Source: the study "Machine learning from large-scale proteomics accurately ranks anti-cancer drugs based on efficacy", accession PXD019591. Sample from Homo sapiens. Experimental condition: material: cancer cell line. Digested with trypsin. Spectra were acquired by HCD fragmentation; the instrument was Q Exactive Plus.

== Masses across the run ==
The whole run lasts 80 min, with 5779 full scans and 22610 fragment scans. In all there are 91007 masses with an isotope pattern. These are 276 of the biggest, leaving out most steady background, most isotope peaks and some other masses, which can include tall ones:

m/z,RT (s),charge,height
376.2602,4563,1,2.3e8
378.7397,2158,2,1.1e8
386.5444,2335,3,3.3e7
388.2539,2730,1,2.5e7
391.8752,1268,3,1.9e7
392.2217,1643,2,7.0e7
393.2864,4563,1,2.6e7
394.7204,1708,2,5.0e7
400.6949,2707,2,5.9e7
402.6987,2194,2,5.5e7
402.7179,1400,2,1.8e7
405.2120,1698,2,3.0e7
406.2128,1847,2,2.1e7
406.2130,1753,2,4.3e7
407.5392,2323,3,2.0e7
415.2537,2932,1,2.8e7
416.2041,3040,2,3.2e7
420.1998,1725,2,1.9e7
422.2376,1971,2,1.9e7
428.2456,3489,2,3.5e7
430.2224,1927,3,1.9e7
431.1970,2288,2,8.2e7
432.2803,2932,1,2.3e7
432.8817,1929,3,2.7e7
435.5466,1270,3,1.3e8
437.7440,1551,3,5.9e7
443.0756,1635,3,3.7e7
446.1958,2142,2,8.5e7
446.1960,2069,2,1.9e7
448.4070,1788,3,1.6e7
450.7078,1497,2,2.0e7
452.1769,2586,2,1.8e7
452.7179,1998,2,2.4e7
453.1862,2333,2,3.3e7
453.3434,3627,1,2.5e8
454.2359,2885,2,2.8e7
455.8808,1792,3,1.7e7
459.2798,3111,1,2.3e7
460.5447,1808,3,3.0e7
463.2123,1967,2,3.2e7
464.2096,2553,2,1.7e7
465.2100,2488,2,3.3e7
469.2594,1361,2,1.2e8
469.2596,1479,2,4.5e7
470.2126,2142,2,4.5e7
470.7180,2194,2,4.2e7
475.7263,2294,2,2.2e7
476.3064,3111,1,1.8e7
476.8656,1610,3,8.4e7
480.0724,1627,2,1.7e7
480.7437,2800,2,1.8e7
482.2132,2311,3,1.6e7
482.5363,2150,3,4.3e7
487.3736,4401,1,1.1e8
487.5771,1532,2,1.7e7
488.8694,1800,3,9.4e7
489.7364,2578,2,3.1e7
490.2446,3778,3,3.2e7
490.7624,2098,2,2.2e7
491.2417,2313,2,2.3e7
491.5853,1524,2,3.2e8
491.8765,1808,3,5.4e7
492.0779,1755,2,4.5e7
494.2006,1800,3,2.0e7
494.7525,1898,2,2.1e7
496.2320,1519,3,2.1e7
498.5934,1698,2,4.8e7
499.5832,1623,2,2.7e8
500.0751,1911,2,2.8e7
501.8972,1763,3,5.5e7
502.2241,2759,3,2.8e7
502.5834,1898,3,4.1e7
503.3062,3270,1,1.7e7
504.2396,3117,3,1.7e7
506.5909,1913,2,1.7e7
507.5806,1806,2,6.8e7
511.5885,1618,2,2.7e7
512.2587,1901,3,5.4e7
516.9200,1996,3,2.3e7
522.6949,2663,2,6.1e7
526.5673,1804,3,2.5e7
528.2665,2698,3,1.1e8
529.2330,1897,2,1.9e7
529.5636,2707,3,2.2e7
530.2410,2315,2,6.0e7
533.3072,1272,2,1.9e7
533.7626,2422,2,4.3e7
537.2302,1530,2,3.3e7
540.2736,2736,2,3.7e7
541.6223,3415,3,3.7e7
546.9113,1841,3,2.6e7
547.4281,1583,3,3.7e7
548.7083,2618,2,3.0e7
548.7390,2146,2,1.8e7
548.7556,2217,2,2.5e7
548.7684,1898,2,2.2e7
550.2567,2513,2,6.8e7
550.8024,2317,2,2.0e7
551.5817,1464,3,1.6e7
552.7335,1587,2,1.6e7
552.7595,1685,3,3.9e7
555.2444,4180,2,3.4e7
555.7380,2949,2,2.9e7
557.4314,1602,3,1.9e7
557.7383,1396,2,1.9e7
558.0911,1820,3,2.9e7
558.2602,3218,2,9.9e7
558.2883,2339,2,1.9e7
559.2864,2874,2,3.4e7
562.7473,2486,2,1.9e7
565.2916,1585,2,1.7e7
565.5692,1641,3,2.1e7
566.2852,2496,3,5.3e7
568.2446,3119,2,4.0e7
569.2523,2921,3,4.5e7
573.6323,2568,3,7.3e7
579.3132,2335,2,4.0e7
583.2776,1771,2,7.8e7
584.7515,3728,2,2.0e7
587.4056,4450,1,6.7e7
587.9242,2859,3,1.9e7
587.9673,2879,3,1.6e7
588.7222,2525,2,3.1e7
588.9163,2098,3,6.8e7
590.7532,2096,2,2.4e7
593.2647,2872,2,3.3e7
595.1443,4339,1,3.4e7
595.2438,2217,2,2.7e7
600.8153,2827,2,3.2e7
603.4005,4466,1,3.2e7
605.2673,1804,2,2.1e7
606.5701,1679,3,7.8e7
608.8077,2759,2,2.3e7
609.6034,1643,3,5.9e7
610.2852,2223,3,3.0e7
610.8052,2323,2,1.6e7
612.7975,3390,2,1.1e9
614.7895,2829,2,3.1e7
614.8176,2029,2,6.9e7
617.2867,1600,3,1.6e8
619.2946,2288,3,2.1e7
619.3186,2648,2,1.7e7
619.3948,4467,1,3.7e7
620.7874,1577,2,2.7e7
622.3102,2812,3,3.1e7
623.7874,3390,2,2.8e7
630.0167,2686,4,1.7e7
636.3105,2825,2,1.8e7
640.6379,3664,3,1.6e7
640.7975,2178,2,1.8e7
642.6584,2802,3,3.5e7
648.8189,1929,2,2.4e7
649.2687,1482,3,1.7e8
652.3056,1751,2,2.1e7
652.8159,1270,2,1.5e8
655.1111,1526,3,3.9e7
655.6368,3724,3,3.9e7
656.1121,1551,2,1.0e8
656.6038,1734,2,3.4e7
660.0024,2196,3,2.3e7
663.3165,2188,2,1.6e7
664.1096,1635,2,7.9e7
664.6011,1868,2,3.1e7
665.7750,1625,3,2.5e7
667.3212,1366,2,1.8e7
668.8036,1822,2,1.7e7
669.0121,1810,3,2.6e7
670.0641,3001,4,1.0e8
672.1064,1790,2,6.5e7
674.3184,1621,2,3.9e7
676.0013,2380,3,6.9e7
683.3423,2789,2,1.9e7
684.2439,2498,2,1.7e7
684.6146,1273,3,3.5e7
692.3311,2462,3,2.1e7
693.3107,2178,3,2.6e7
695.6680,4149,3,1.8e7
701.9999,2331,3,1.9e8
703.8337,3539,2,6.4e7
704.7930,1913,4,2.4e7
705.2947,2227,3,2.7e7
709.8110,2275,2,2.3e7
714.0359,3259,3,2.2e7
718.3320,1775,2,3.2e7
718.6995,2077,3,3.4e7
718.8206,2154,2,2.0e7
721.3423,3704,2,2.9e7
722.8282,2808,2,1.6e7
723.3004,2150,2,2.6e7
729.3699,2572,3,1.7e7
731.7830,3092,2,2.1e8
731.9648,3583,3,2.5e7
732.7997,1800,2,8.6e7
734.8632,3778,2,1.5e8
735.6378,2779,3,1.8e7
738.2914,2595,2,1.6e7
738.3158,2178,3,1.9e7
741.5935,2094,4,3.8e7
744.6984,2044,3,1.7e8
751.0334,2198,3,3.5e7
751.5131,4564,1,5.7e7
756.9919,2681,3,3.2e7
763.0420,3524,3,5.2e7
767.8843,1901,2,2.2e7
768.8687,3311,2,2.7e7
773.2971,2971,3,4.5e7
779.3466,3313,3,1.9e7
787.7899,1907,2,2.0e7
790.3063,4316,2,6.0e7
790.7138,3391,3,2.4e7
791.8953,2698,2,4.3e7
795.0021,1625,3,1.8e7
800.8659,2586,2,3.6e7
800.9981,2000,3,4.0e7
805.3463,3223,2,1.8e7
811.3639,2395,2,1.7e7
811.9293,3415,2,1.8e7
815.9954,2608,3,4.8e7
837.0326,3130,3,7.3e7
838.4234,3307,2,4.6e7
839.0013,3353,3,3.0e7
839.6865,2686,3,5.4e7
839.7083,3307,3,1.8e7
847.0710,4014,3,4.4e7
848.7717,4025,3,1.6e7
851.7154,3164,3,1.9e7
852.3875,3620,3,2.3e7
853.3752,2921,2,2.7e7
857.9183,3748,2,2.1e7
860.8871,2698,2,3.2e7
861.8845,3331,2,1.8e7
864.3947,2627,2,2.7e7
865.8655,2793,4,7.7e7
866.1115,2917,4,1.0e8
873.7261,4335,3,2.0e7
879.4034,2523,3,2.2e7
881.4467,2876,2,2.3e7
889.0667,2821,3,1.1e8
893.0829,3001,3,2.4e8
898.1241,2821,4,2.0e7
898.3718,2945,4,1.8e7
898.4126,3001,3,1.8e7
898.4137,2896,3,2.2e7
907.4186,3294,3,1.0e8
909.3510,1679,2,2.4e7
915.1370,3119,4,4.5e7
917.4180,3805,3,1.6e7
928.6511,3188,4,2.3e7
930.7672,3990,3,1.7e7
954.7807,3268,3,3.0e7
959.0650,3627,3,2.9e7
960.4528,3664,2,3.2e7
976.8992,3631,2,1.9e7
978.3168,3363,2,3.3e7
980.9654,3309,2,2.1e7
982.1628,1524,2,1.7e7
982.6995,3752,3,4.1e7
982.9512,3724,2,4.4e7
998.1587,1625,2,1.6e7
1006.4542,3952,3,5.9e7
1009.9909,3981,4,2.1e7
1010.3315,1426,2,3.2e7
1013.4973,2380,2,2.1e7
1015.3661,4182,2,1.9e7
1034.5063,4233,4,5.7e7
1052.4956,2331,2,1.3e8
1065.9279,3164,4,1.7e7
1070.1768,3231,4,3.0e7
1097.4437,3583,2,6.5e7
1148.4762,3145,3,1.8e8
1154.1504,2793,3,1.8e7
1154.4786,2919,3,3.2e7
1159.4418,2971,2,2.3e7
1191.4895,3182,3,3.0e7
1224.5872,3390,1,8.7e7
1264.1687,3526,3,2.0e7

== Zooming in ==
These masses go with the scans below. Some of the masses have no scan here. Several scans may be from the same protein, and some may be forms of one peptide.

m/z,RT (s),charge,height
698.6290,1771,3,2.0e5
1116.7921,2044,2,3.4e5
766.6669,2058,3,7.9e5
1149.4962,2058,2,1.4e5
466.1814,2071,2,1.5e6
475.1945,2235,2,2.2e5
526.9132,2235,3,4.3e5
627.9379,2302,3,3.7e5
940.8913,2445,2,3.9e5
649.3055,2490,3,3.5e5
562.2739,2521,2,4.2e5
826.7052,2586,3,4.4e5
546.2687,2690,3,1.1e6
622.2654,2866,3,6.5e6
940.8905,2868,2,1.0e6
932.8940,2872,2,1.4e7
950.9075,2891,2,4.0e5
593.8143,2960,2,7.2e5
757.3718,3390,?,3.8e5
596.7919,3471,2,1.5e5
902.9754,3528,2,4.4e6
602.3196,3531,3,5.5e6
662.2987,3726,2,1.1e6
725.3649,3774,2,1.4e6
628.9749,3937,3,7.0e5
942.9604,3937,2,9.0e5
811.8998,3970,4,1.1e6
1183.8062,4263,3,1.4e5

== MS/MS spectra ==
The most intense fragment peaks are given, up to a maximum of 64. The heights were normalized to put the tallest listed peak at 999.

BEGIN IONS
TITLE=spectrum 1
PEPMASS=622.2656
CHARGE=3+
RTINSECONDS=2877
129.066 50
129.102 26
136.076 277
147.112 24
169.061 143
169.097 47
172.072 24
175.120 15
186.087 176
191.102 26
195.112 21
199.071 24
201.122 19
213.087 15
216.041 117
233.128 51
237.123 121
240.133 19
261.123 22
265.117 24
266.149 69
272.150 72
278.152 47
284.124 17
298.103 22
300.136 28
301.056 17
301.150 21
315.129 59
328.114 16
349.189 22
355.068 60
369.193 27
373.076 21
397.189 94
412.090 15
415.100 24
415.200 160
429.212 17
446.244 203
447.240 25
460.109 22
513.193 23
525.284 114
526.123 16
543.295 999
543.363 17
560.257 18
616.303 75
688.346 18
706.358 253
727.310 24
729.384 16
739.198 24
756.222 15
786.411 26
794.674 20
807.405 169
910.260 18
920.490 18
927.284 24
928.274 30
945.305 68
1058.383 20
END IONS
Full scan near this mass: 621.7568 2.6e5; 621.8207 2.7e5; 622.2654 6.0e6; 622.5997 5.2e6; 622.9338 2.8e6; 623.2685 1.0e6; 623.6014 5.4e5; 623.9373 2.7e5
Peak identities: [(147.112, "y1"), (278.152, "y2"), (349.189, "y3"), (446.244, "y4"), (543.295, "y5"), (272.150, "y5++"), (706.358, "y6"), (807.405, "y7"), (920.490, "y8"), (186.087, "b2"), (315.129, "b3"), (945.305, "b8"), (1058.383, "b9"), (129.102, "y1-H2O"), (261.123, "y2-NH3"), (429.212, "y4-NH3"), (169.061, "b2-NH3"), (298.103, "b3-NH3"), (513.193, "b5-H2O"), (756.222, "b6-H2O"), (927.284, "b8-H2O"), (928.274, "b8-NH3"), (169.097, "int(PA)"), (172.072, "int(GN)"), (195.112, "int(PP)"), (237.123, "int(TY-CO)"), (265.117, "int(TY)"), (266.149, "int(PPA)"), (300.136, "int(PAM)"), (301.056, "int(Y(ph)G)"), (397.189, "int(PPAM)"), (415.100, "int(Y(ph)GN)"), (460.109, "int(SEY(ph))"), (136.076, "Y immonium"), (216.041, "Y(ph) immonium")]
Sequence: GQESEY(ph)GNITYPPAMK
Reliability: probable, 90%
Alternative assignments: GQES(ph)EYGNITYPPAMK (outside chance, 10%)
From: Tyrosine-protein phosphatase non-receptor type 6 (PTPN6, P29350)

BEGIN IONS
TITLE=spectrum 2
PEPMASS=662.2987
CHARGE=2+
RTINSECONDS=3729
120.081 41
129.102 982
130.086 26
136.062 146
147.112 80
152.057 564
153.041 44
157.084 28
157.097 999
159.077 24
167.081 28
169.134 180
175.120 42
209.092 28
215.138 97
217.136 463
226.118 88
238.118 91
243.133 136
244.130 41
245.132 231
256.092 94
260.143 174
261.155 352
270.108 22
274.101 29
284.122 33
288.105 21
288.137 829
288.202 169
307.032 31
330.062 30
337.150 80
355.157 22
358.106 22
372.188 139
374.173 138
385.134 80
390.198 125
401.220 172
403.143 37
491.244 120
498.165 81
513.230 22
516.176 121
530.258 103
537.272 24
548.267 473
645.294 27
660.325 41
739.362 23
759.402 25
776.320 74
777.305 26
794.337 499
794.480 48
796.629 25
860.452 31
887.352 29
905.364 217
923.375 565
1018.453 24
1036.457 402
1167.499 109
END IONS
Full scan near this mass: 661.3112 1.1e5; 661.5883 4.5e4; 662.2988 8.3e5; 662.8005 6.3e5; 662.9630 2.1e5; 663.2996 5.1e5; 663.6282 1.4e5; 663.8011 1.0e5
Peak identities: [(147.112, "y1"), (261.155, "y2"), (390.198, "y3"), (491.244, "y4"), (548.267, "y5"), (794.337, "y7"), (923.375, "y8"), (1036.457, "y9"), (1167.499, "y10"), (157.097, "b1"), (288.137, "b2"), (401.220, "b3"), (530.258, "b4"), (130.086, "y1-NH3"), (244.130, "y2-NH3"), (372.188, "y3-H2O"), (777.305, "y7-NH3"), (905.364, "y8-H2O"), (1018.453, "y9-H2O"), (129.102, "a1"), (260.143, "a2"), (159.077, "int(GT)"), (215.138, "int(IE-CO)"), (217.136, "int(MI-CO)"), (243.133, "int(IE)"), (245.132, "int(MI)"), (256.092, "int(DGT-H2O)"), (274.101, "int(DGT)"), (374.173, "int(MIE)"), (403.143, "int(DGTE)")]
Sequence: (carb)-LMIEMDGTENK
Reliability: probable, 90%
Alternative assignments: none
From: Alpha-enolase (ENO1, P06733)

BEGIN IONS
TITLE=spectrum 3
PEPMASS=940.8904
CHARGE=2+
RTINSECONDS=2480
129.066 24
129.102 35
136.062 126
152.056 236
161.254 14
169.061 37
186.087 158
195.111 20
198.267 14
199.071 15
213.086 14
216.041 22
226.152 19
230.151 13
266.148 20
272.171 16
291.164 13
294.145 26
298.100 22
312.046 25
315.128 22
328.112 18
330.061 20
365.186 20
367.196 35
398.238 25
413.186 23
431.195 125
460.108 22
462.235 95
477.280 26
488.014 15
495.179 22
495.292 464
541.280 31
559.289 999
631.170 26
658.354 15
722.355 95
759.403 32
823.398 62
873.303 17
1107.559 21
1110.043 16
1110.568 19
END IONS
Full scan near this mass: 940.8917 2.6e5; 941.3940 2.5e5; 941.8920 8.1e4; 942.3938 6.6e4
Relative to scan 1, the neutral mass is about 15.99 Da heavier. The peaks in common include that scan's b2 and b3. Moved by the same mass: that scan's y2 to 294.145, y3 to 365.186, y4 to 462.235, y5 to 559.289, y6 to 722.355.
Peak identities: [(294.145, "y2"), (365.186, "y3"), (462.235, "y4"), (559.289, "y5"), (722.355, "y6"), (823.398, "y7"), (1107.559, "y10"), (186.087, "b2"), (315.128, "b3"), (129.102, "y1-H2O"), (230.151, "y2-CH4SO"), (398.238, "y4-CH4SO"), (495.292, "y5-CH4SO"), (658.354, "y6-CH4SO"), (759.403, "y7-CH4SO"), (169.061, "b2-NH3"), (298.100, "b3-NH3"), (195.111, "int(PP)"), (266.148, "int(PPA)"), (413.186, "int(PPAM(ox))"), (460.108, "int(S(ph)EY)")]
Sequence: GQES(ph)EYGNITYPPAM(ox)K
Reliability: favoured, 65%
Alternative assignments: GQESEY(ph)GNITYPPAM(ox)K (outside chance, 30%)
From: Tyrosine-protein phosphatase non-receptor type 6 (PTPN6, P29350)

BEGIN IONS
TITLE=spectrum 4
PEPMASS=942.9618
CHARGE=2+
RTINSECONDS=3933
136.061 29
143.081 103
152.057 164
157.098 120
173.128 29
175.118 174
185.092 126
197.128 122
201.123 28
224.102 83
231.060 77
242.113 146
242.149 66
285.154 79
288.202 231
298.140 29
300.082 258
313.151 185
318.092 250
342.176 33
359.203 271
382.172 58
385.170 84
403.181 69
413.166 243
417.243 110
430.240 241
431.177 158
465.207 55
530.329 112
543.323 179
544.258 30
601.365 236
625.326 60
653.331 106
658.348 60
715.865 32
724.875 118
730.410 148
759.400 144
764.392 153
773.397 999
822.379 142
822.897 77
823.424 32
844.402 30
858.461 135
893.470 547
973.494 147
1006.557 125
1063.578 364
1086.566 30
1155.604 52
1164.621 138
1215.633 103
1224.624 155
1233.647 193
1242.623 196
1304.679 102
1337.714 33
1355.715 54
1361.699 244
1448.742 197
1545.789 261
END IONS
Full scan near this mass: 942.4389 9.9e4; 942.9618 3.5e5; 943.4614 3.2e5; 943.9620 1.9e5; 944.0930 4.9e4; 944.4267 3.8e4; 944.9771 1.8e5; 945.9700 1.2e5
Peak identities: [(175.118, "y1"), (288.202, "y2"), (417.243, "y3"), (530.329, "y4"), (601.365, "y5"), (730.410, "y6"), (893.470, "y7"), (1006.557, "y8"), (1063.578, "y9"), (1164.621, "y10"), (822.379, "y15++"), (143.081, "b2"), (242.149, "b3"), (1233.647, "y11-H3PO4"), (1304.679, "y12-H3PO4"), (1361.699, "y13-H3PO4"), (1448.742, "y14-H3PO4"), (724.875, "y14-H3PO4++"), (1545.789, "y15-H3PO4"), (773.397, "y15-H3PO4++"), (157.098, "int(PS-CO)"), (185.092, "int(PS)"), (197.128, "int(VP)"), (224.102, "int(PSG-H2O)"), (242.113, "int(PSG)"), (313.151, "int(PSGA)")]
Sequence: AAVPSGAS(ph)TGIYEALELR
Reliability: secure, 98%
Alternative assignments: none
From: Alpha-enolase (ENO1, P06733) (or a close relative)

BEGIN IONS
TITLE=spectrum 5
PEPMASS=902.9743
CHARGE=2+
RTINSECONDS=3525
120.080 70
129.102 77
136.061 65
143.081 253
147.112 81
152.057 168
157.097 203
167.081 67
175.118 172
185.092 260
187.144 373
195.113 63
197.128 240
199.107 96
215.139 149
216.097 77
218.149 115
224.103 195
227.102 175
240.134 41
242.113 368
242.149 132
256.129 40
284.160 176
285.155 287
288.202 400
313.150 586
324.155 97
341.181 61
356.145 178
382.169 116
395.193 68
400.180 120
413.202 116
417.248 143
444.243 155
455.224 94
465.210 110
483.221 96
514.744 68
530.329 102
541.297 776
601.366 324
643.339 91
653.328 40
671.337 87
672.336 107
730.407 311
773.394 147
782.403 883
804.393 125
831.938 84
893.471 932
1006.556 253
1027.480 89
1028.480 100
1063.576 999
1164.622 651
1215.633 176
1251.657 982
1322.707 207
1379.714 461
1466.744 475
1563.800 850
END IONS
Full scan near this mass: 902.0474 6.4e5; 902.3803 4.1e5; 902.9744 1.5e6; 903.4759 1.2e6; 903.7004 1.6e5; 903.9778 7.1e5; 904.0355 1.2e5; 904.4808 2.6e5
Against scan 4, this peptide measures about 79.98 Da lighter. Recurring here: that scan's y3, y4, y5, y6, y7, y8, y9 and y10. Moved by the same mass, divided by the ion's charge: that scan's y15++ to 782.403.
Peak identities: [(175.118, "y1"), (288.202, "y2"), (417.248, "y3"), (530.329, "y4"), (601.366, "y5"), (730.407, "y6"), (893.471, "y7"), (1006.556, "y8"), (1063.576, "y9"), (1164.622, "y10"), (1251.657, "y11"), (1379.714, "y13"), (1466.744, "y14"), (1563.800, "y15"), (782.403, "y15++"), (831.938, "y16++"), (143.081, "b2"), (242.149, "b3"), (773.394, "y15-H2O++"), (157.097, "int(PS-CO)"), (167.081, "int(PS-H2O)"), (185.092, "int(PS)"), (197.128, "int(VP)"), (216.097, "int(SGA)"), (224.103, "int(PSG-H2O)"), (242.113, "int(PSG)"), (284.160, "int(VPS)"), (313.150, "int(PSGA)"), (341.181, "int(VPSG)"), (400.180, "int(PSGAS)")]
Sequence: AAVPSGASTGIYEALELR
Reliability: secure, 99%
Alternative assignments: none
From: Alpha-enolase (ENO1, P06733) (or a close relative)

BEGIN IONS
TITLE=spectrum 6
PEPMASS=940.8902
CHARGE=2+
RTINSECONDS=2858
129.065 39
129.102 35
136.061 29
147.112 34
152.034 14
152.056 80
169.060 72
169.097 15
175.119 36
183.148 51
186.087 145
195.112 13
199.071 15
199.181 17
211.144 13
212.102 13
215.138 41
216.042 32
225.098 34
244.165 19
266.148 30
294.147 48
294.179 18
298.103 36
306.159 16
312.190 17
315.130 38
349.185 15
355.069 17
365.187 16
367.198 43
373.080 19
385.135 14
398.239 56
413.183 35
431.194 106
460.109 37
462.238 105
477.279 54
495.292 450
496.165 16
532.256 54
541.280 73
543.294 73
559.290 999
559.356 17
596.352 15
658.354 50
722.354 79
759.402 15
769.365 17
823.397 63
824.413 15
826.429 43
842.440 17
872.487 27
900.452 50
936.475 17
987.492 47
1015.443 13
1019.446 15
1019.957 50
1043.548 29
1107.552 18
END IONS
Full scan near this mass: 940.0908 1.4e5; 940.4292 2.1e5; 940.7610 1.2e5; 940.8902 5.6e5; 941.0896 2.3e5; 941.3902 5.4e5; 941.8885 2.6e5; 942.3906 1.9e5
Against scan 1, the neutral mass is about 15.99 Da heavier. Shared peaks include that scan's b2, b3 and y1. Moved by the same mass: that scan's y2 to 294.147, y3 to 365.187, y4 to 462.238, y5 to 559.290, y6 to 722.354.
Peak identities: [(147.112, "y1"), (294.147, "y2"), (365.187, "y3"), (462.238, "y4"), (559.290, "y5"), (722.354, "y6"), (823.397, "y7"), (1107.552, "y10"), (186.087, "b2"), (315.130, "b3"), (129.102, "y1-H2O"), (398.239, "y4-CH4SO"), (495.292, "y5-CH4SO"), (658.354, "y6-CH4SO"), (759.402, "y7-CH4SO"), (872.487, "y8-CH4SO"), (1043.548, "y10-CH4SO"), (169.060, "b2-NH3"), (298.103, "b3-NH3"), (385.135, "b4-NH3"), (169.097, "int(PA)"), (195.112, "int(PP)"), (215.138, "int(IT)"), (266.148, "int(PPA)"), (355.069, "int(EY(ph)-H2O)"), (373.080, "int(EY(ph))"), (413.183, "int(PPAM(ox))"), (460.109, "int(SEY(ph))"), (216.042, "Y(ph) immonium")]
Sequence: GQESEY(ph)GNITYPPAM(ox)K
Reliability: uncertain, 50%
Alternative assignments: GQES(ph)EYGNITYPPAM(ox)K (uncertain, 45%)
From: Tyrosine-protein phosphatase non-receptor type 6 (PTPN6, P29350)

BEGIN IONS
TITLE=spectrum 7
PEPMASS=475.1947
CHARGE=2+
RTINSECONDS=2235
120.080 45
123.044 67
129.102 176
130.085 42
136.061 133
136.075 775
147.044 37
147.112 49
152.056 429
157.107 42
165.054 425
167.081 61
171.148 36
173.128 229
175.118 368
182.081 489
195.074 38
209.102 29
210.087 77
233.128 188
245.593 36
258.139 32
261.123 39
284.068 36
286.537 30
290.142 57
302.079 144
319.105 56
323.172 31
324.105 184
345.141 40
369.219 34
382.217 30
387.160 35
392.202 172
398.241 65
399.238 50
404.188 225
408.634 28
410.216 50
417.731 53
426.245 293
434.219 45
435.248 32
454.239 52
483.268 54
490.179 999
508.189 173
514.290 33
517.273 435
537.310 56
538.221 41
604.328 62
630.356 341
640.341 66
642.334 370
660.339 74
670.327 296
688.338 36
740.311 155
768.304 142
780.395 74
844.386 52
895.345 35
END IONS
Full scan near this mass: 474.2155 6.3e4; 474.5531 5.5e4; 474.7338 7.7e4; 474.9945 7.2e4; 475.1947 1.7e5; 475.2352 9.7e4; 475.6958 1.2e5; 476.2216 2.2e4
Peak identities: [(182.081, "y1"), (345.141, "y2"), (324.105, "b2"), (508.189, "b4"), (768.304, "b6"), (410.216, "b4-H3PO4"), (490.179, "b4-H2O"), (245.593, "b4-H2O++"), (670.327, "b6-H3PO4"), (740.311, "a6"), (136.075, "Y immonium")]
Sequence: RS(ph)PSPYY
Reliability: probable, 95%
Alternative assignments: none
From: Transformer-2 protein homolog beta (TRA2B, P62995) (or a close relative)

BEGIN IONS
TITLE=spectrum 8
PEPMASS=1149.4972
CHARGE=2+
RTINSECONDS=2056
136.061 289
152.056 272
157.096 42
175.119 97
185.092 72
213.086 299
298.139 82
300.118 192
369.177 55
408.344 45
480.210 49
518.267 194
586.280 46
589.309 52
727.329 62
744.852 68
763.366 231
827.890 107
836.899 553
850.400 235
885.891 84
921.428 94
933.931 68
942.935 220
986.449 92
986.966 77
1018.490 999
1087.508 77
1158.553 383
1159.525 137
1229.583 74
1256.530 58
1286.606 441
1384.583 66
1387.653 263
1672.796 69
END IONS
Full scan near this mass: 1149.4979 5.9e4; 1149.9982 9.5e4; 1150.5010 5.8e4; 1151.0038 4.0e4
Peak identities: [(175.119, "y1"), (518.267, "y6"), (589.309, "y7"), (763.366, "y9"), (850.400, "y10"), (921.428, "y11"), (1018.490, "y12"), (1256.530, "y14"), (1384.583, "y16"), (885.891, "y20++"), (1087.508, "y13-H3PO4"), (1158.553, "y14-H3PO4"), (1229.583, "y15-H3PO4"), (1286.606, "y16-H3PO4"), (1387.653, "y17-H3PO4"), (744.852, "y18-H3PO4++"), (1672.796, "y20-H3PO4"), (836.899, "y20-H3PO4++"), (942.935, "y22-H3PO4++"), (986.449, "y23-H3PO4++"), (298.139, "b3-H2O"), (157.096, "int(SP-CO)"), (185.092, "int(SP)"), (213.086, "int(PD)"), (300.118, "int(SPD)")]
Sequence: EVSPDPSTTGAAS(ph)PASSSAGGSAAR
Reliability: secure, 99%
Alternative assignments: none
From: Endothelial transcription factor GATA-2 (GATA2, P23769)

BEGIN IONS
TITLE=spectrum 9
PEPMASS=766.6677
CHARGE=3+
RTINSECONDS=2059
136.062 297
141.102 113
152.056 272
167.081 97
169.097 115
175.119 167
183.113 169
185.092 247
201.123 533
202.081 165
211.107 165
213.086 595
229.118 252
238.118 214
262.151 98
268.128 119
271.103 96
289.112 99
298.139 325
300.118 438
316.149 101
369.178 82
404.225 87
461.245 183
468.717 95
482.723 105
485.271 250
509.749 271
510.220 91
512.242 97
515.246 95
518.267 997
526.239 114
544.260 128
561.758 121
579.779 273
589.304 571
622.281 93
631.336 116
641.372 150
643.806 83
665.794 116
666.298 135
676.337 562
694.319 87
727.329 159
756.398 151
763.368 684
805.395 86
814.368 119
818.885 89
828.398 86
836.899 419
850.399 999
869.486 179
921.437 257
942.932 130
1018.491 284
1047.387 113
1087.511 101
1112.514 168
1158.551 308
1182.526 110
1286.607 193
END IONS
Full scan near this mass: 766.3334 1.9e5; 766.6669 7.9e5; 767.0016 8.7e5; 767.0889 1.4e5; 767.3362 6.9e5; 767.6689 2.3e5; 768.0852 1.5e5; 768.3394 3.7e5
Same neutral mass as scan 8, at another charge and at about the same time. Shared peaks include that scan's y1, y6, y7, y9, y10, y11 and y12.
Peak identities: [(175.119, "y1"), (404.225, "y4"), (461.245, "y5"), (518.267, "y6"), (589.304, "y7"), (676.337, "y8"), (763.368, "y9"), (850.399, "y10"), (921.437, "y11"), (1018.491, "y12"), (509.749, "y12++"), (229.118, "b2"), (316.149, "b3"), (1087.511, "y13-H3PO4"), (544.260, "y13-H3PO4++"), (1158.551, "y14-H3PO4"), (579.779, "y14-H3PO4++"), (1286.607, "y16-H3PO4"), (643.806, "y16-H3PO4++"), (836.899, "y20-H3PO4++"), (942.932, "y22-H3PO4++"), (211.107, "b2-H2O"), (298.139, "b3-H2O"), (510.220, "b5-H2O"), (1182.526, "b13-H3PO4"), (201.123, "a2"), (141.102, "int(PA-CO)"), (167.081, "int(SP-H2O)"), (169.097, "int(PA)"), (185.092, "int(SP)"), (202.081, "int(GGS)"), (213.086, "int(PD)"), (300.118, "int(SPD)"), (515.246, "int(PSTTGA)")]
Sequence: EVSPDPSTTGAAS(ph)PASSSAGGSAAR
Reliability: secure, 99%
Alternative assignments: none
From: Endothelial transcription factor GATA-2 (GATA2, P23769)

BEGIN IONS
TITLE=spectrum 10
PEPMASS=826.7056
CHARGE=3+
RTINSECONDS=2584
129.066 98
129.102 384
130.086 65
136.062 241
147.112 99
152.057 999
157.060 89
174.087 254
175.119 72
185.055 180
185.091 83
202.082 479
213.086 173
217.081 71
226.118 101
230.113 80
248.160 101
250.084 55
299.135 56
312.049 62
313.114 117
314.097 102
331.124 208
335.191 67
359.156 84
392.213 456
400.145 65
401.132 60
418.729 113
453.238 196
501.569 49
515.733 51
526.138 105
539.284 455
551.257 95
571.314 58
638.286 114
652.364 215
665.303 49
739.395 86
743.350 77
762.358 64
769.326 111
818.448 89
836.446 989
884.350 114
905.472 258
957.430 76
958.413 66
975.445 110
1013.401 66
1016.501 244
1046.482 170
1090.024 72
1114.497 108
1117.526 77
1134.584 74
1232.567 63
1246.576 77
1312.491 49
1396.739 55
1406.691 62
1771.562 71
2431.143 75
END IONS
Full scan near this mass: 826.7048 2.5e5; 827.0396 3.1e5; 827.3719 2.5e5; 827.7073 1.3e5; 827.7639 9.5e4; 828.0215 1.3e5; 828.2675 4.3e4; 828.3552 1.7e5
Peak identities: [(147.112, "y1"), (248.160, "y2"), (335.191, "y3"), (392.213, "y4"), (539.284, "y5"), (652.364, "y6"), (739.395, "y7"), (836.446, "y8"), (418.729, "y8++"), (1232.567, "y11"), (202.082, "b2"), (331.124, "b3"), (975.445, "b9"), (1046.482, "b10"), (1117.526, "b11"), (1246.576, "b12"), (129.102, "y1-H2O"), (130.086, "y1-NH3"), (818.448, "y8-H2O"), (905.472, "y9-H3PO4"), (453.238, "y9-H3PO4++"), (1114.497, "y10-NH3"), (1134.584, "y11-H3PO4"), (1090.024, "y21-H3PO4++"), (185.055, "b2-NH3"), (313.114, "b3-H2O"), (314.097, "b3-NH3"), (400.145, "b4-H2O"), (401.132, "b4-NH3"), (957.430, "b9-H2O"), (958.413, "b9-NH3"), (665.303, "b13-H2O++"), (174.087, "a2"), (185.091, "int(PS)"), (217.081, "int(SE)"), (230.113, "int(TQ)"), (359.156, "int(ETQ)")]
Sequence: NSESESNKVAAETQS(ph)PSLFGSTK
Reliability: secure, 98%
Alternative assignments: none
From: Nuclear pore complex protein Nup50 (NUP50, Q9UKX7)

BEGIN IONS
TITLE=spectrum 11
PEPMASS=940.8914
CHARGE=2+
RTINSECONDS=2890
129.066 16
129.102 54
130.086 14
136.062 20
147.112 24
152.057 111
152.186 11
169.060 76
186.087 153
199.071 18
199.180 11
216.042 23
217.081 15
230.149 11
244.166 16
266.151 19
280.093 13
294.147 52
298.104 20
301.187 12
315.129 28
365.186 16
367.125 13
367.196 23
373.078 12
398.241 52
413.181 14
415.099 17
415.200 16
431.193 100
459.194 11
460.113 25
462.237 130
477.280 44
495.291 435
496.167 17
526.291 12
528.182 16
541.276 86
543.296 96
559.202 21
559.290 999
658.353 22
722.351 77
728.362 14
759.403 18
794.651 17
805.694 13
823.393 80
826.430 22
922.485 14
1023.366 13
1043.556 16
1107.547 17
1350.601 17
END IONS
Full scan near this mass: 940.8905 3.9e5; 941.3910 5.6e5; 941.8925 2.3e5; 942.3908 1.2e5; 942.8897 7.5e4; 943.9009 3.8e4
Compared with scan 1, the neutral mass is about 15.99 Da heavier. Shared peaks include scan 1's b2, b3 and y1. Moved by the same mass: that scan's y2 to 294.147, y3 to 365.186, y4 to 462.237, y5 to 559.290, y6 to 722.351.
Peak identities: [(147.112, "y1"), (294.147, "y2"), (365.186, "y3"), (462.237, "y4"), (559.290, "y5"), (722.351, "y6"), (823.393, "y7"), (1107.547, "y10"), (186.087, "b2"), (315.129, "b3"), (129.102, "y1-H2O"), (130.086, "y1-NH3"), (230.149, "y2-CH4SO"), (301.187, "y3-CH4SO"), (398.241, "y4-CH4SO"), (495.291, "y5-CH4SO"), (658.353, "y6-CH4SO"), (759.403, "y7-CH4SO"), (1043.556, "y10-CH4SO"), (169.060, "b2-NH3"), (298.104, "b3-NH3"), (266.151, "int(PPA)"), (413.181, "int(PPAM(ox))"), (460.113, "int(S(ph)EY)")]
Sequence: GQES(ph)EYGNITYPPAM(ox)K
Reliability: favoured, 75%
Alternative assignments: GQESEY(ph)GNITYPPAM(ox)K (outside chance, 20%)
From: Tyrosine-protein phosphatase non-receptor type 6 (PTPN6, P29350)

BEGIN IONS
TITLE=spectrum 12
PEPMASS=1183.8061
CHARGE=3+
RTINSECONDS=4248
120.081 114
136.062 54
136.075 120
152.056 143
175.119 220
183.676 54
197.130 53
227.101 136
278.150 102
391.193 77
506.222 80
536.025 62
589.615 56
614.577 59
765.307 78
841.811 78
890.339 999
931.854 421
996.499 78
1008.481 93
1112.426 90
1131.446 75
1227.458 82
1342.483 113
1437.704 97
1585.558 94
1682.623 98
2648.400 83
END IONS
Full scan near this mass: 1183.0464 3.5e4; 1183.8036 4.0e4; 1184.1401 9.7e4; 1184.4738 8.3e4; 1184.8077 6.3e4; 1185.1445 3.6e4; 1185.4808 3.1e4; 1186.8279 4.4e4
Peak identities: [(175.119, "y1"), (391.193, "y3"), (506.222, "y4"), (765.307, "y6"), (1112.426, "y9"), (1227.458, "y10"), (1342.483, "y11"), (1585.558, "y13"), (1682.623, "y14"), (841.811, "y14++"), (890.339, "y15++"), (1131.446, "b9"), (931.854, "y16-H3PO4++"), (120.081, "F immonium"), (136.075, "Y immonium")]
Sequence: YFDEEFTAQMITIT(ph)PPDQDDSMEC(cam)VDSER
Reliability: favoured, 75%
Alternative assignments: YFDEEFTAQMIT(ph)ITPPDQDDSMEC(cam)VDSER (outside chance, 10%)
From: RAC-alpha serine/threonine-protein kinase (AKT1, P31749)

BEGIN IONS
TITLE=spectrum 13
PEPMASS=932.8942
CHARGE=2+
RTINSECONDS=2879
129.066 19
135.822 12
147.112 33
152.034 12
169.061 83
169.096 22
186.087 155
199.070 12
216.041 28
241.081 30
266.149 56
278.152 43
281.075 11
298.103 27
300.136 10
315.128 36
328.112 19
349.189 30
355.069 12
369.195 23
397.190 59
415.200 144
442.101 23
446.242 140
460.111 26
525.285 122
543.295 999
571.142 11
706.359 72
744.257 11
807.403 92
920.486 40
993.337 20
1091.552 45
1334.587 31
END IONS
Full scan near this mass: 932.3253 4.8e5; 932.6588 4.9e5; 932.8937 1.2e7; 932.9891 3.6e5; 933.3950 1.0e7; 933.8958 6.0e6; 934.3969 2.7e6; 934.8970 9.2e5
The same neutral mass as scan 1, in a different charge state and at about the same time. The peaks in common include that scan's y1, y2, y3, y4, y5, y6, y7 and y8.
Peak identities: [(147.112, "y1"), (278.152, "y2"), (349.189, "y3"), (446.242, "y4"), (543.295, "y5"), (706.359, "y6"), (807.403, "y7"), (920.486, "y8"), (1091.552, "y10"), (1334.587, "y11"), (186.087, "b2"), (315.128, "b3"), (169.061, "b2-NH3"), (298.103, "b3-NH3"), (169.096, "int(PA)"), (266.149, "int(PPA)"), (300.136, "int(PAM)"), (397.190, "int(PPAM)"), (442.101, "int(SEY(ph)-H2O)"), (460.111, "int(SEY(ph))"), (216.041, "Y(ph) immonium")]
Sequence: GQESEY(ph)GNITYPPAMK
Reliability: probable, 85%
Alternative assignments: GQES(ph)EYGNITYPPAMK (outside chance, 15%)
From: Tyrosine-protein phosphatase non-receptor type 6 (PTPN6, P29350)

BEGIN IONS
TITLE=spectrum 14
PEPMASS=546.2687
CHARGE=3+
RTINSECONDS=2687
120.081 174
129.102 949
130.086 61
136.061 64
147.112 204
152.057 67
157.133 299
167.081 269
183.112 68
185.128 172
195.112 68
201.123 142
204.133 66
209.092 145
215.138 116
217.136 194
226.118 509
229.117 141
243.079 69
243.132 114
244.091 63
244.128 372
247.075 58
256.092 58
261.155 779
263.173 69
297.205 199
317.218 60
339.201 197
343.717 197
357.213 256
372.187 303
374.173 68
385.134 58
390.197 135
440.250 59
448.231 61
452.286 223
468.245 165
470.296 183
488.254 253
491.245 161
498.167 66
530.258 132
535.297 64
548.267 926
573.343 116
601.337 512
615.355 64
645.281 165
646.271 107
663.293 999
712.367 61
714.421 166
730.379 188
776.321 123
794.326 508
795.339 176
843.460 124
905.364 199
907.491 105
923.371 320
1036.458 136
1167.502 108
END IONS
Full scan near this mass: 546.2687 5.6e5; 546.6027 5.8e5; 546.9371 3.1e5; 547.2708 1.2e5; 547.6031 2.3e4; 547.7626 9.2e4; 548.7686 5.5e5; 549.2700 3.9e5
Compared with scan 2, the neutral mass is about 313.20 Da heavier. The peaks in common include scan 2's y2, y3, y4, y5, y7, y8, y9 and y10. Shifted by that mass: that scan's b1 to 470.296 (b4 here), b2 to 601.337 (b5 here), b3 to 714.421 (b6 here), b4 to 843.460 (b7 here).
Peak identities: [(147.112, "y1"), (261.155, "y2"), (390.197, "y3"), (491.245, "y4"), (548.267, "y5"), (663.293, "y6"), (794.326, "y7"), (923.371, "y8"), (1036.458, "y9"), (1167.502, "y10"), (229.117, "b2"), (357.213, "b3"), (470.296, "b4"), (601.337, "b5"), (714.421, "b6"), (843.460, "b7"), (129.102, "y1-H2O"), (130.086, "y1-NH3"), (244.128, "y2-NH3"), (372.187, "y3-H2O"), (530.258, "y5-H2O"), (645.281, "y6-H2O"), (646.271, "y6-NH3"), (776.321, "y7-H2O"), (905.364, "y8-H2O"), (339.201, "b3-H2O"), (452.286, "b4-H2O"), (201.123, "a2"), (573.343, "a5"), (215.138, "int(IE-CO)"), (243.132, "int(IE)"), (244.091, "int(EN)"), (247.075, "int(MD)"), (374.173, "int(MIE)"), (488.254, "int(DKLM)")]
Sequence: IDKLMIEMDGTENK
Reliability: secure, 99%
Alternative assignments: none
From: Alpha-enolase (ENO1, P06733)

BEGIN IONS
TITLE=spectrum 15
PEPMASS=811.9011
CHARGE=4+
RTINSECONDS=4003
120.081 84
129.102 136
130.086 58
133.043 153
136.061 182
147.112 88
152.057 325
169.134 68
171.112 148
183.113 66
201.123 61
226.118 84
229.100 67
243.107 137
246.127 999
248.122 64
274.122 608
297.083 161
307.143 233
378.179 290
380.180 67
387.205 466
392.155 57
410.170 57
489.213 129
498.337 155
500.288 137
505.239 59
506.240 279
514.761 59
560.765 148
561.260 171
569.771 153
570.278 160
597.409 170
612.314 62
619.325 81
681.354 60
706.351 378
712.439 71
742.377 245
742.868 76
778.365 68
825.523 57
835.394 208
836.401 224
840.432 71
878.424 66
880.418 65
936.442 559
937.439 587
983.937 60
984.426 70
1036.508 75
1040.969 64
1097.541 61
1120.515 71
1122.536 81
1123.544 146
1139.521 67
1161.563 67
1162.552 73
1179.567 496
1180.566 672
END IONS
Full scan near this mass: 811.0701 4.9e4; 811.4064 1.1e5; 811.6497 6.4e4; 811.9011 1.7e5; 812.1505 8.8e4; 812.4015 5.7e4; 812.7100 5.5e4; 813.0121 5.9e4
Peak identities: [(147.112, "y1"), (307.143, "y2"), (378.179, "y3"), (506.240, "y4"), (619.325, "y5"), (706.351, "y6"), (835.394, "y7"), (936.442, "y8"), (1122.536, "y10"), (1179.567, "y11"), (171.112, "b2"), (129.102, "y1-H2O"), (130.086, "y1-NH3"), (489.213, "y4-NH3"), (1161.563, "y11-H2O"), (387.205, "int(C(cam)LL)"), (500.288, "int(C(cam)LLL)"), (133.043, "C(cam) immonium"), (836.401, "y7 isotope"), (937.439, "y8 isotope"), (1123.544, "y10 isotope"), (1180.566, "y11 isotope")]
Sequence: AVNEKS(ph)C(cam)NC(cam)LLLKVNQIGSVTESLQAC(cam)K isolated at M+1
Reliability: favoured, 75%
Alternative assignments: none
From: Alpha-enolase (ENO1, P06733), if the peptide is right

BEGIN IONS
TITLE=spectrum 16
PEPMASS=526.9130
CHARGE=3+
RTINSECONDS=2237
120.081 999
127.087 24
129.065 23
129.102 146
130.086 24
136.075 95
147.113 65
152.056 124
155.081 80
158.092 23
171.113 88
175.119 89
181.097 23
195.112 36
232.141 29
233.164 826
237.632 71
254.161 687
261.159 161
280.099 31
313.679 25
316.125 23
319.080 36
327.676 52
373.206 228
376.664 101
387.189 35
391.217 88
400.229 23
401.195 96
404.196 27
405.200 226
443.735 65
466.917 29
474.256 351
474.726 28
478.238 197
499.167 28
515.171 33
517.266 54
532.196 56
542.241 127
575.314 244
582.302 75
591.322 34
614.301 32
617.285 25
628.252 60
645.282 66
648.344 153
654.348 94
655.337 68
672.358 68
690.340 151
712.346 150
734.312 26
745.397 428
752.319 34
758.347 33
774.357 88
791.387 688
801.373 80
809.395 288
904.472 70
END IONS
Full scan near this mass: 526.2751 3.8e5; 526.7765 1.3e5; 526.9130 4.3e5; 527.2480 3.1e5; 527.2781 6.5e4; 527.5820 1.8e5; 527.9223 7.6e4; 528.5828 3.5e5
Peak identities: [(175.119, "y1"), (232.141, "y2"), (542.241, "y4"), (712.346, "y6"), (809.395, "y7"), (405.200, "y7++"), (254.161, "b2"), (391.217, "b3"), (158.092, "y1-NH3"), (478.238, "y4-CH4SO"), (591.322, "y5-CH4SO"), (648.344, "y6-CH4SO"), (745.397, "y7-CH4SO"), (614.301, "y11-H3PO4++"), (373.206, "b3-H2O"), (474.256, "b4-H3PO4"), (237.632, "b4-H3PO4++"), (672.358, "b6-H3PO4"), (752.319, "b6-H2O"), (376.664, "b6-H2O++"), (136.075, "Y immonium")]
Sequence: RPHT(ph)PTPGIYM(ox)GR
Reliability: secure, 98%
Alternative assignments: none
From: Transformer-2 protein homolog beta (TRA2B, P62995)

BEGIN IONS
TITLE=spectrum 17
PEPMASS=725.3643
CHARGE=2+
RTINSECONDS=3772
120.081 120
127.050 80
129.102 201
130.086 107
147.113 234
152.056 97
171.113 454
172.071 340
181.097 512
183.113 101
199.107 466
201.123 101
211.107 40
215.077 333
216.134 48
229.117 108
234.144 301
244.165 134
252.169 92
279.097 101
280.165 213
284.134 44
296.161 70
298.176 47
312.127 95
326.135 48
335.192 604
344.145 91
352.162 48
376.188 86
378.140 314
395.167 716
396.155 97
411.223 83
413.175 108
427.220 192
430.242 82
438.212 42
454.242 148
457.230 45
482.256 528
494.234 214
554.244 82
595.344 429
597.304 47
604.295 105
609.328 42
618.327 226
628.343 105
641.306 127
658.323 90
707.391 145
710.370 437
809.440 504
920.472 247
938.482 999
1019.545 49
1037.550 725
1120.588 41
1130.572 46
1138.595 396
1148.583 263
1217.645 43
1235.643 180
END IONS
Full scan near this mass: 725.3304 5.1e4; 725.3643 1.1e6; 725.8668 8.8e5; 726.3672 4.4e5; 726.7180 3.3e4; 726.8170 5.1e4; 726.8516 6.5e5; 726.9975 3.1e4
Peak identities: [(147.113, "y1"), (234.144, "y2"), (335.192, "y3"), (482.256, "y4"), (595.344, "y5"), (710.370, "y6"), (809.440, "y7"), (938.482, "y8"), (1037.550, "y9"), (1138.595, "y10"), (1235.643, "y11"), (618.327, "y11++"), (215.077, "b2"), (312.127, "b3"), (413.175, "b4"), (129.102, "y1-H2O"), (130.086, "y1-NH3"), (216.134, "y2-H2O"), (920.472, "y8-H2O"), (1019.545, "y9-H2O"), (1120.588, "y10-H2O"), (1217.645, "y11-H2O"), (609.328, "y11-H2O++"), (395.167, "b4-H2O"), (396.155, "b4-NH3"), (494.234, "b5-H2O"), (284.134, "a3"), (171.113, "int(PT-CO)"), (181.097, "int(PT-H2O)"), (183.113, "int(TV-H2O)"), (199.107, "int(PT)"), (201.123, "int(TV)"), (211.107, "int(VE-H2O)"), (229.117, "int(VE)"), (280.165, "int(PTV-H2O)"), (298.176, "int(PTV)"), (326.135, "int(EVD-H2O)"), (344.145, "int(EVD)"), (376.188, "int(DLF)"), (427.220, "int(PTVE)"), (457.230, "int(EVDL)"), (120.081, "F immonium")]
Sequence: (carb)-GNPTVEVDLFTSK
Reliability: probable, 90%
Alternative assignments: none
From: Alpha-enolase (ENO1, P06733)

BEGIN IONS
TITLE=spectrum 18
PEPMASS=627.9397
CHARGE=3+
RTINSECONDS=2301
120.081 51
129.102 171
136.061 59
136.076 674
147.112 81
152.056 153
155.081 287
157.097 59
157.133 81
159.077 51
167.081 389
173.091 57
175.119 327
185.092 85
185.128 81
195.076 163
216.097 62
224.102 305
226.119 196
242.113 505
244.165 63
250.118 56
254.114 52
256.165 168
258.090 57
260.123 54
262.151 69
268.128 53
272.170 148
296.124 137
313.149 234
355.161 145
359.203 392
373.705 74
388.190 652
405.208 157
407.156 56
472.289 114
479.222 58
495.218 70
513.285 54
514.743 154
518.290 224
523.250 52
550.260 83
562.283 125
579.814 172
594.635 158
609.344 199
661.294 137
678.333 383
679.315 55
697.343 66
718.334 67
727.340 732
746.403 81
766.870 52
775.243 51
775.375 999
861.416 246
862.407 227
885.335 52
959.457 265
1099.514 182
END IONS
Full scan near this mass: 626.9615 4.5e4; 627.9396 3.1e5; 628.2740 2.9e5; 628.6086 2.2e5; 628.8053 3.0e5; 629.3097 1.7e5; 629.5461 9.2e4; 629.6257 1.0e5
Peak identities: [(175.119, "y1"), (405.208, "y3"), (518.290, "y4"), (775.375, "y6"), (388.190, "y6++"), (862.407, "y7"), (959.457, "y8"), (159.077, "b2"), (260.123, "b3"), (661.294, "y5-NH3"), (514.743, "y9-H3PO4++"), (1099.514, "y10-H3PO4"), (550.260, "y10-H3PO4++"), (727.340, "y14-H3PO4++"), (242.113, "b3-H2O"), (313.149, "b4-H2O"), (155.081, "int(PG)"), (157.097, "int(PS-CO)"), (167.081, "int(PS-H2O)"), (173.091, "int(TA)"), (185.092, "int(PS)"), (226.119, "int(APG)"), (258.090, "int(PC(cam))"), (355.161, "int(PGAE)")]
Sequence: ASTAPGAEAS(ph)PSPC(cam)ITER
Reliability: secure, 99%
Alternative assignments: none
From: ADP-ribosylation factor-like protein 6-interacting protein 4 (ARL6IP4, Q66PJ3)

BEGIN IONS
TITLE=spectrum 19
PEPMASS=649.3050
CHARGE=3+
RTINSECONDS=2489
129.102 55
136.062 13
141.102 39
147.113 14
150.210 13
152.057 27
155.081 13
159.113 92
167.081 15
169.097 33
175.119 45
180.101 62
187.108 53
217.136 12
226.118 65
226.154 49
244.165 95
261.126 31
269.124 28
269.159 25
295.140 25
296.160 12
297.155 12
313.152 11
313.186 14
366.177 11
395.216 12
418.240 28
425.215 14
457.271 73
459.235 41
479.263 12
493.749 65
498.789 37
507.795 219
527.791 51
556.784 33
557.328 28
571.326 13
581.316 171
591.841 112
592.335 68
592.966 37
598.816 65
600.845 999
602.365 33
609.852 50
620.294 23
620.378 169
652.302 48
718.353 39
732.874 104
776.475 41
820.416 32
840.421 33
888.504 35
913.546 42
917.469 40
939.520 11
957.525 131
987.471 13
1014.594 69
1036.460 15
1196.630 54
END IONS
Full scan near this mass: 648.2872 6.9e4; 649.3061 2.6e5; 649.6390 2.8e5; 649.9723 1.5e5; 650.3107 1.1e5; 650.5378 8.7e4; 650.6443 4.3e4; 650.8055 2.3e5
Peak identities: [(175.119, "y1"), (418.240, "y3"), (620.294, "y5"), (820.416, "y7"), (917.469, "y8"), (459.235, "y8++"), (169.097, "b2"), (226.118, "b3"), (297.155, "b4"), (652.302, "b8"), (493.749, "y9-H3PO4++"), (1196.630, "y11-H3PO4"), (598.816, "y11-H3PO4++"), (732.874, "y14-H3PO4++"), (840.421, "y17-H3PO4++"), (366.177, "b5-H2O"), (141.102, "a2"), (269.159, "a4")]
Sequence: APGASPGNPLS(ph)PSLSDKDR
Reliability: secure, 99%
Alternative assignments: none
From: Retinoic acid-induced protein 1 (RAI1, Q7Z5J4)

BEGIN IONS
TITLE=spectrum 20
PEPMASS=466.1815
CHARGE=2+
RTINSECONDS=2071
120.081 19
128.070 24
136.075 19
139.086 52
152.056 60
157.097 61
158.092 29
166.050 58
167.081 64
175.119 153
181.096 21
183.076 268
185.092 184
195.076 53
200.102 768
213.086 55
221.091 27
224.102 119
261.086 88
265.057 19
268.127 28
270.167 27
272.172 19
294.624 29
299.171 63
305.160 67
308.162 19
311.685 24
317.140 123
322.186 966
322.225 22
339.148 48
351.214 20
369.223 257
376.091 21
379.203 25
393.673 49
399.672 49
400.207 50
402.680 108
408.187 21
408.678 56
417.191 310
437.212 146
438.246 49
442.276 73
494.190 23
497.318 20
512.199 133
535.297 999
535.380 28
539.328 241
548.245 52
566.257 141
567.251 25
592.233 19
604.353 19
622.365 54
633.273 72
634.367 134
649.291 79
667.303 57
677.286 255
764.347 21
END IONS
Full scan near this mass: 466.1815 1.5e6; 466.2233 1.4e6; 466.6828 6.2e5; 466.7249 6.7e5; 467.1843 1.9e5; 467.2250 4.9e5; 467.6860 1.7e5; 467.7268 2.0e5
Peak identities: [(175.119, "y1"), (322.186, "y2"), (437.212, "y3"), (566.257, "y4"), (667.303, "y5"), (265.057, "b2"), (158.092, "y1-NH3"), (305.160, "y2-NH3"), (548.245, "y4-H2O"), (649.291, "y5-H2O"), (167.081, "b2-H3PO4"), (268.127, "b3-H3PO4"), (512.199, "b5-H3PO4"), (417.191, "parent-H3PO4++"), (120.081, "F immonium")]
Sequence: S(ph)PTEDFR
Reliability: secure, 99%
Alternative assignments: none
From: RNA-binding protein 12B (RBM12B, Q8IXT5)

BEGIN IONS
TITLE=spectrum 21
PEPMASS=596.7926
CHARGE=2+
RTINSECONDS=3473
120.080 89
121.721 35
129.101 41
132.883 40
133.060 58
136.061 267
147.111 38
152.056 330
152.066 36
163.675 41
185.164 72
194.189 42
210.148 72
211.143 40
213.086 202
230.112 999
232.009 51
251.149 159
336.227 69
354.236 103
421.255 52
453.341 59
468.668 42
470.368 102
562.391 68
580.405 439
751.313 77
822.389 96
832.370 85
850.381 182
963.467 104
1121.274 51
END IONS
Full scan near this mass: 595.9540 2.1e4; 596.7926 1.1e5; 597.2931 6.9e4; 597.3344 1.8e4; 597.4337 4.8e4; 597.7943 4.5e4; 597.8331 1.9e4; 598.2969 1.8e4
Peak identities: [(133.060, "y1"), (230.112, "y2"), (251.149, "b2"), (421.255, "b4"), (751.313, "b6"), (850.381, "b7"), (963.467, "b8"), (213.086, "y2-NH3"), (832.370, "b7-H2O"), (822.389, "a7"), (211.143, "int(LP)")]
Sequence: HLGIY(ph)SVLPN
Reliability: probable, 95%
Alternative assignments: none
From: Zinc finger and BTB domain-containing protein 16 (ZBTB16, Q05516)

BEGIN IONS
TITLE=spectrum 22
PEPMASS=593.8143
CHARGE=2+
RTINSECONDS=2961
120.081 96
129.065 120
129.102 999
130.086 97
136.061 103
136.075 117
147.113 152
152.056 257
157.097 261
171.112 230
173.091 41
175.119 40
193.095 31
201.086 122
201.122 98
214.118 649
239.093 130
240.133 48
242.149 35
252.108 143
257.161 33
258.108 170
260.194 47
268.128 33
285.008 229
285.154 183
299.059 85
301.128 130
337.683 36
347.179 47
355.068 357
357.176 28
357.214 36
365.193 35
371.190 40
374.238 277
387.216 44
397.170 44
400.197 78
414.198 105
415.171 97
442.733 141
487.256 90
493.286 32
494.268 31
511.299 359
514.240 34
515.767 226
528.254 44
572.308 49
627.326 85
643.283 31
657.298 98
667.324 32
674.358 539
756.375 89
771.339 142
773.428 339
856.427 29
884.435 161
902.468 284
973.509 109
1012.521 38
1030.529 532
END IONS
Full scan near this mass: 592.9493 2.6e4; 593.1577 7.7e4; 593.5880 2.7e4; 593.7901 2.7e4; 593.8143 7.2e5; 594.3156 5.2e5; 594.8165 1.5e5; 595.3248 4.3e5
Peak identities: [(147.113, "y1"), (260.194, "y2"), (374.238, "y3"), (511.299, "y4"), (674.358, "y5"), (337.683, "y5++"), (773.428, "y6"), (387.216, "y6++"), (902.468, "y7"), (973.509, "y8"), (487.256, "y8++"), (1030.529, "y9"), (515.767, "y9++"), (157.097, "b1"), (214.118, "b2"), (285.154, "b3"), (414.198, "b4"), (130.086, "y1-NH3"), (357.214, "y3-NH3"), (493.286, "y4-H2O"), (494.268, "y4-NH3"), (442.733, "y7-H2O++"), (1012.521, "y9-H2O"), (129.102, "a1"), (257.161, "a3"), (129.065, "int(GA)"), (173.091, "int(AE-CO)"), (201.086, "int(AE)"), (252.108, "int(HN)"), (258.108, "int(GAE)"), (301.128, "int(YH)"), (357.176, "int(GAEV)"), (365.193, "int(HNL)"), (400.197, "int(VYH)"), (415.171, "int(YHN)"), (514.240, "int(VYHN)"), (528.254, "int(YHNL)"), (136.075, "Y immonium")]
Sequence: (carb)-IGAEVYHNLK
Reliability: probable, 85%
Alternative assignments: none
From: Alpha-enolase (ENO1, P06733)

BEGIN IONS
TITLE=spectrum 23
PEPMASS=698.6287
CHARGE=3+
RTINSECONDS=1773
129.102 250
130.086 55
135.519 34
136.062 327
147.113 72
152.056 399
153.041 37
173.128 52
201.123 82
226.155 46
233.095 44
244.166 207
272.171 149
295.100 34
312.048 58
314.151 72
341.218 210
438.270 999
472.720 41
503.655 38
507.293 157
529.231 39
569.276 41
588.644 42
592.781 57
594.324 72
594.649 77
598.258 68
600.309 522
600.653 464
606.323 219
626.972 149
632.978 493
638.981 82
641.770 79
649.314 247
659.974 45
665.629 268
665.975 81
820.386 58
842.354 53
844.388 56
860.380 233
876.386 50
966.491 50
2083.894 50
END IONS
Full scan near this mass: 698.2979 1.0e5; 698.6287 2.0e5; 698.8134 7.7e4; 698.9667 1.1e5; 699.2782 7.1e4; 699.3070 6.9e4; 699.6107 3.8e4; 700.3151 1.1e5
Peak identities: [(147.113, "y1"), (244.166, "y2"), (529.231, "y9++"), (129.102, "y1-H2O"), (130.086, "y1-NH3"), (226.155, "y2-H2O"), (600.309, "y5-H3PO4"), (665.975, "parent-H3PO4+++")]
Sequence: VFIWTC(cam)DDASSNTWS(ph)PK
Reliability: favoured, 75%
Alternative assignments: VFIWTC(cam)DDASSNT(ph)WSPK (outside chance, 10%)
From: Protein SEC13 homolog (SEC13, P55735)

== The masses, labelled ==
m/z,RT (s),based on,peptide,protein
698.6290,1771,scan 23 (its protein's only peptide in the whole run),VFIWTC(cam)DDASSNTWS(ph)PK (site uncertain),SEC13 (rests on one peptide)
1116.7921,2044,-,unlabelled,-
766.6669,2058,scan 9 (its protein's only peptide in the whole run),EVSPDPSTTGAAS(ph)PASSSAGGSAAR,GATA2 (rests on one peptide)
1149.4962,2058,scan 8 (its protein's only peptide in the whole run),EVSPDPSTTGAAS(ph)PASSSAGGSAAR,GATA2 (rests on one peptide)
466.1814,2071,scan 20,S(ph)PTEDFR,RBM12B
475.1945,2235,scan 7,RS(ph)PSPYY,TRA2B (or a close relative)
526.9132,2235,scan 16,RPHT(ph)PTPGIYM(ox)GR,TRA2B
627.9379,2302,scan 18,ASTAPGAEAS(ph)PSPC(cam)ITER,ARL6IP4
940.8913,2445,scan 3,GQES(ph)EYGNITYPPAM(ox)K (site uncertain),PTPN6
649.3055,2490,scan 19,APGASPGNPLS(ph)PSLSDKDR,RAI1
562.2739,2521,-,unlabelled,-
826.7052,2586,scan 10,NSESESNKVAAETQS(ph)PSLFGSTK,NUP50
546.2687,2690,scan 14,IDKLMIEMDGTENK,ENO1
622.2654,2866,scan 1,GQESEY(ph)GNITYPPAMK (site uncertain),PTPN6
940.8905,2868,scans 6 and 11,GQES(ph)EYGNITYPPAM(ox)K (site uncertain),PTPN6
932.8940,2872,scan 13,GQESEY(ph)GNITYPPAMK (site uncertain),PTPN6
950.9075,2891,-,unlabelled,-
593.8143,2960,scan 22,(carb)-IGAEVYHNLK,ENO1
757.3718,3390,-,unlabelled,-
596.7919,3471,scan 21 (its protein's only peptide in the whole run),HLGIY(ph)SVLPN,ZBTB16 (rests on one peptide)
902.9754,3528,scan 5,AAVPSGASTGIYEALELR,ENO1 (or a close relative)
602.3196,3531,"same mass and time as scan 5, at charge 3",AAVPSGASTGIYEALELR,ENO1 (or a close relative)
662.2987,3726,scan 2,(carb)-LMIEMDGTENK,ENO1
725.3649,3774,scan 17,(carb)-GNPTVEVDLFTSK,ENO1
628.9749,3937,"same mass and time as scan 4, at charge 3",AAVPSGAS(ph)TGIYEALELR,ENO1 (or a close relative)
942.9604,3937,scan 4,AAVPSGAS(ph)TGIYEALELR,ENO1 (or a close relative)
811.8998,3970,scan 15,AVNEKS(ph)C(cam)NC(cam)LLLKVNQIGSVTESLQAC(cam)K isolated at M+1 (uncertain),"ENO1, if the peptide is right"
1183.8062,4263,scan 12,YFDEEFTAQMITIT(ph)PPDQDDSMEC(cam)VDSER (site uncertain),AKT1

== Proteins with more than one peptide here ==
- Scans 2, 4, 5, 14, 17 and 22: 5 peptides of Alpha-enolase (ENO1, P06733). These scans cover residues 16-28, 33-50, 90-103 and 184-193 of its 434 residues. 1 of the peptides could also come from a close relative. Scan 15 may belong here too.
- Scans 7 and 16: 2 peptides of Transformer-2 protein homolog beta (TRA2B, P62995). These scans cover residues 198-210 and 263-269 of its 288 residues. 1 of the peptides could also come from a close relative.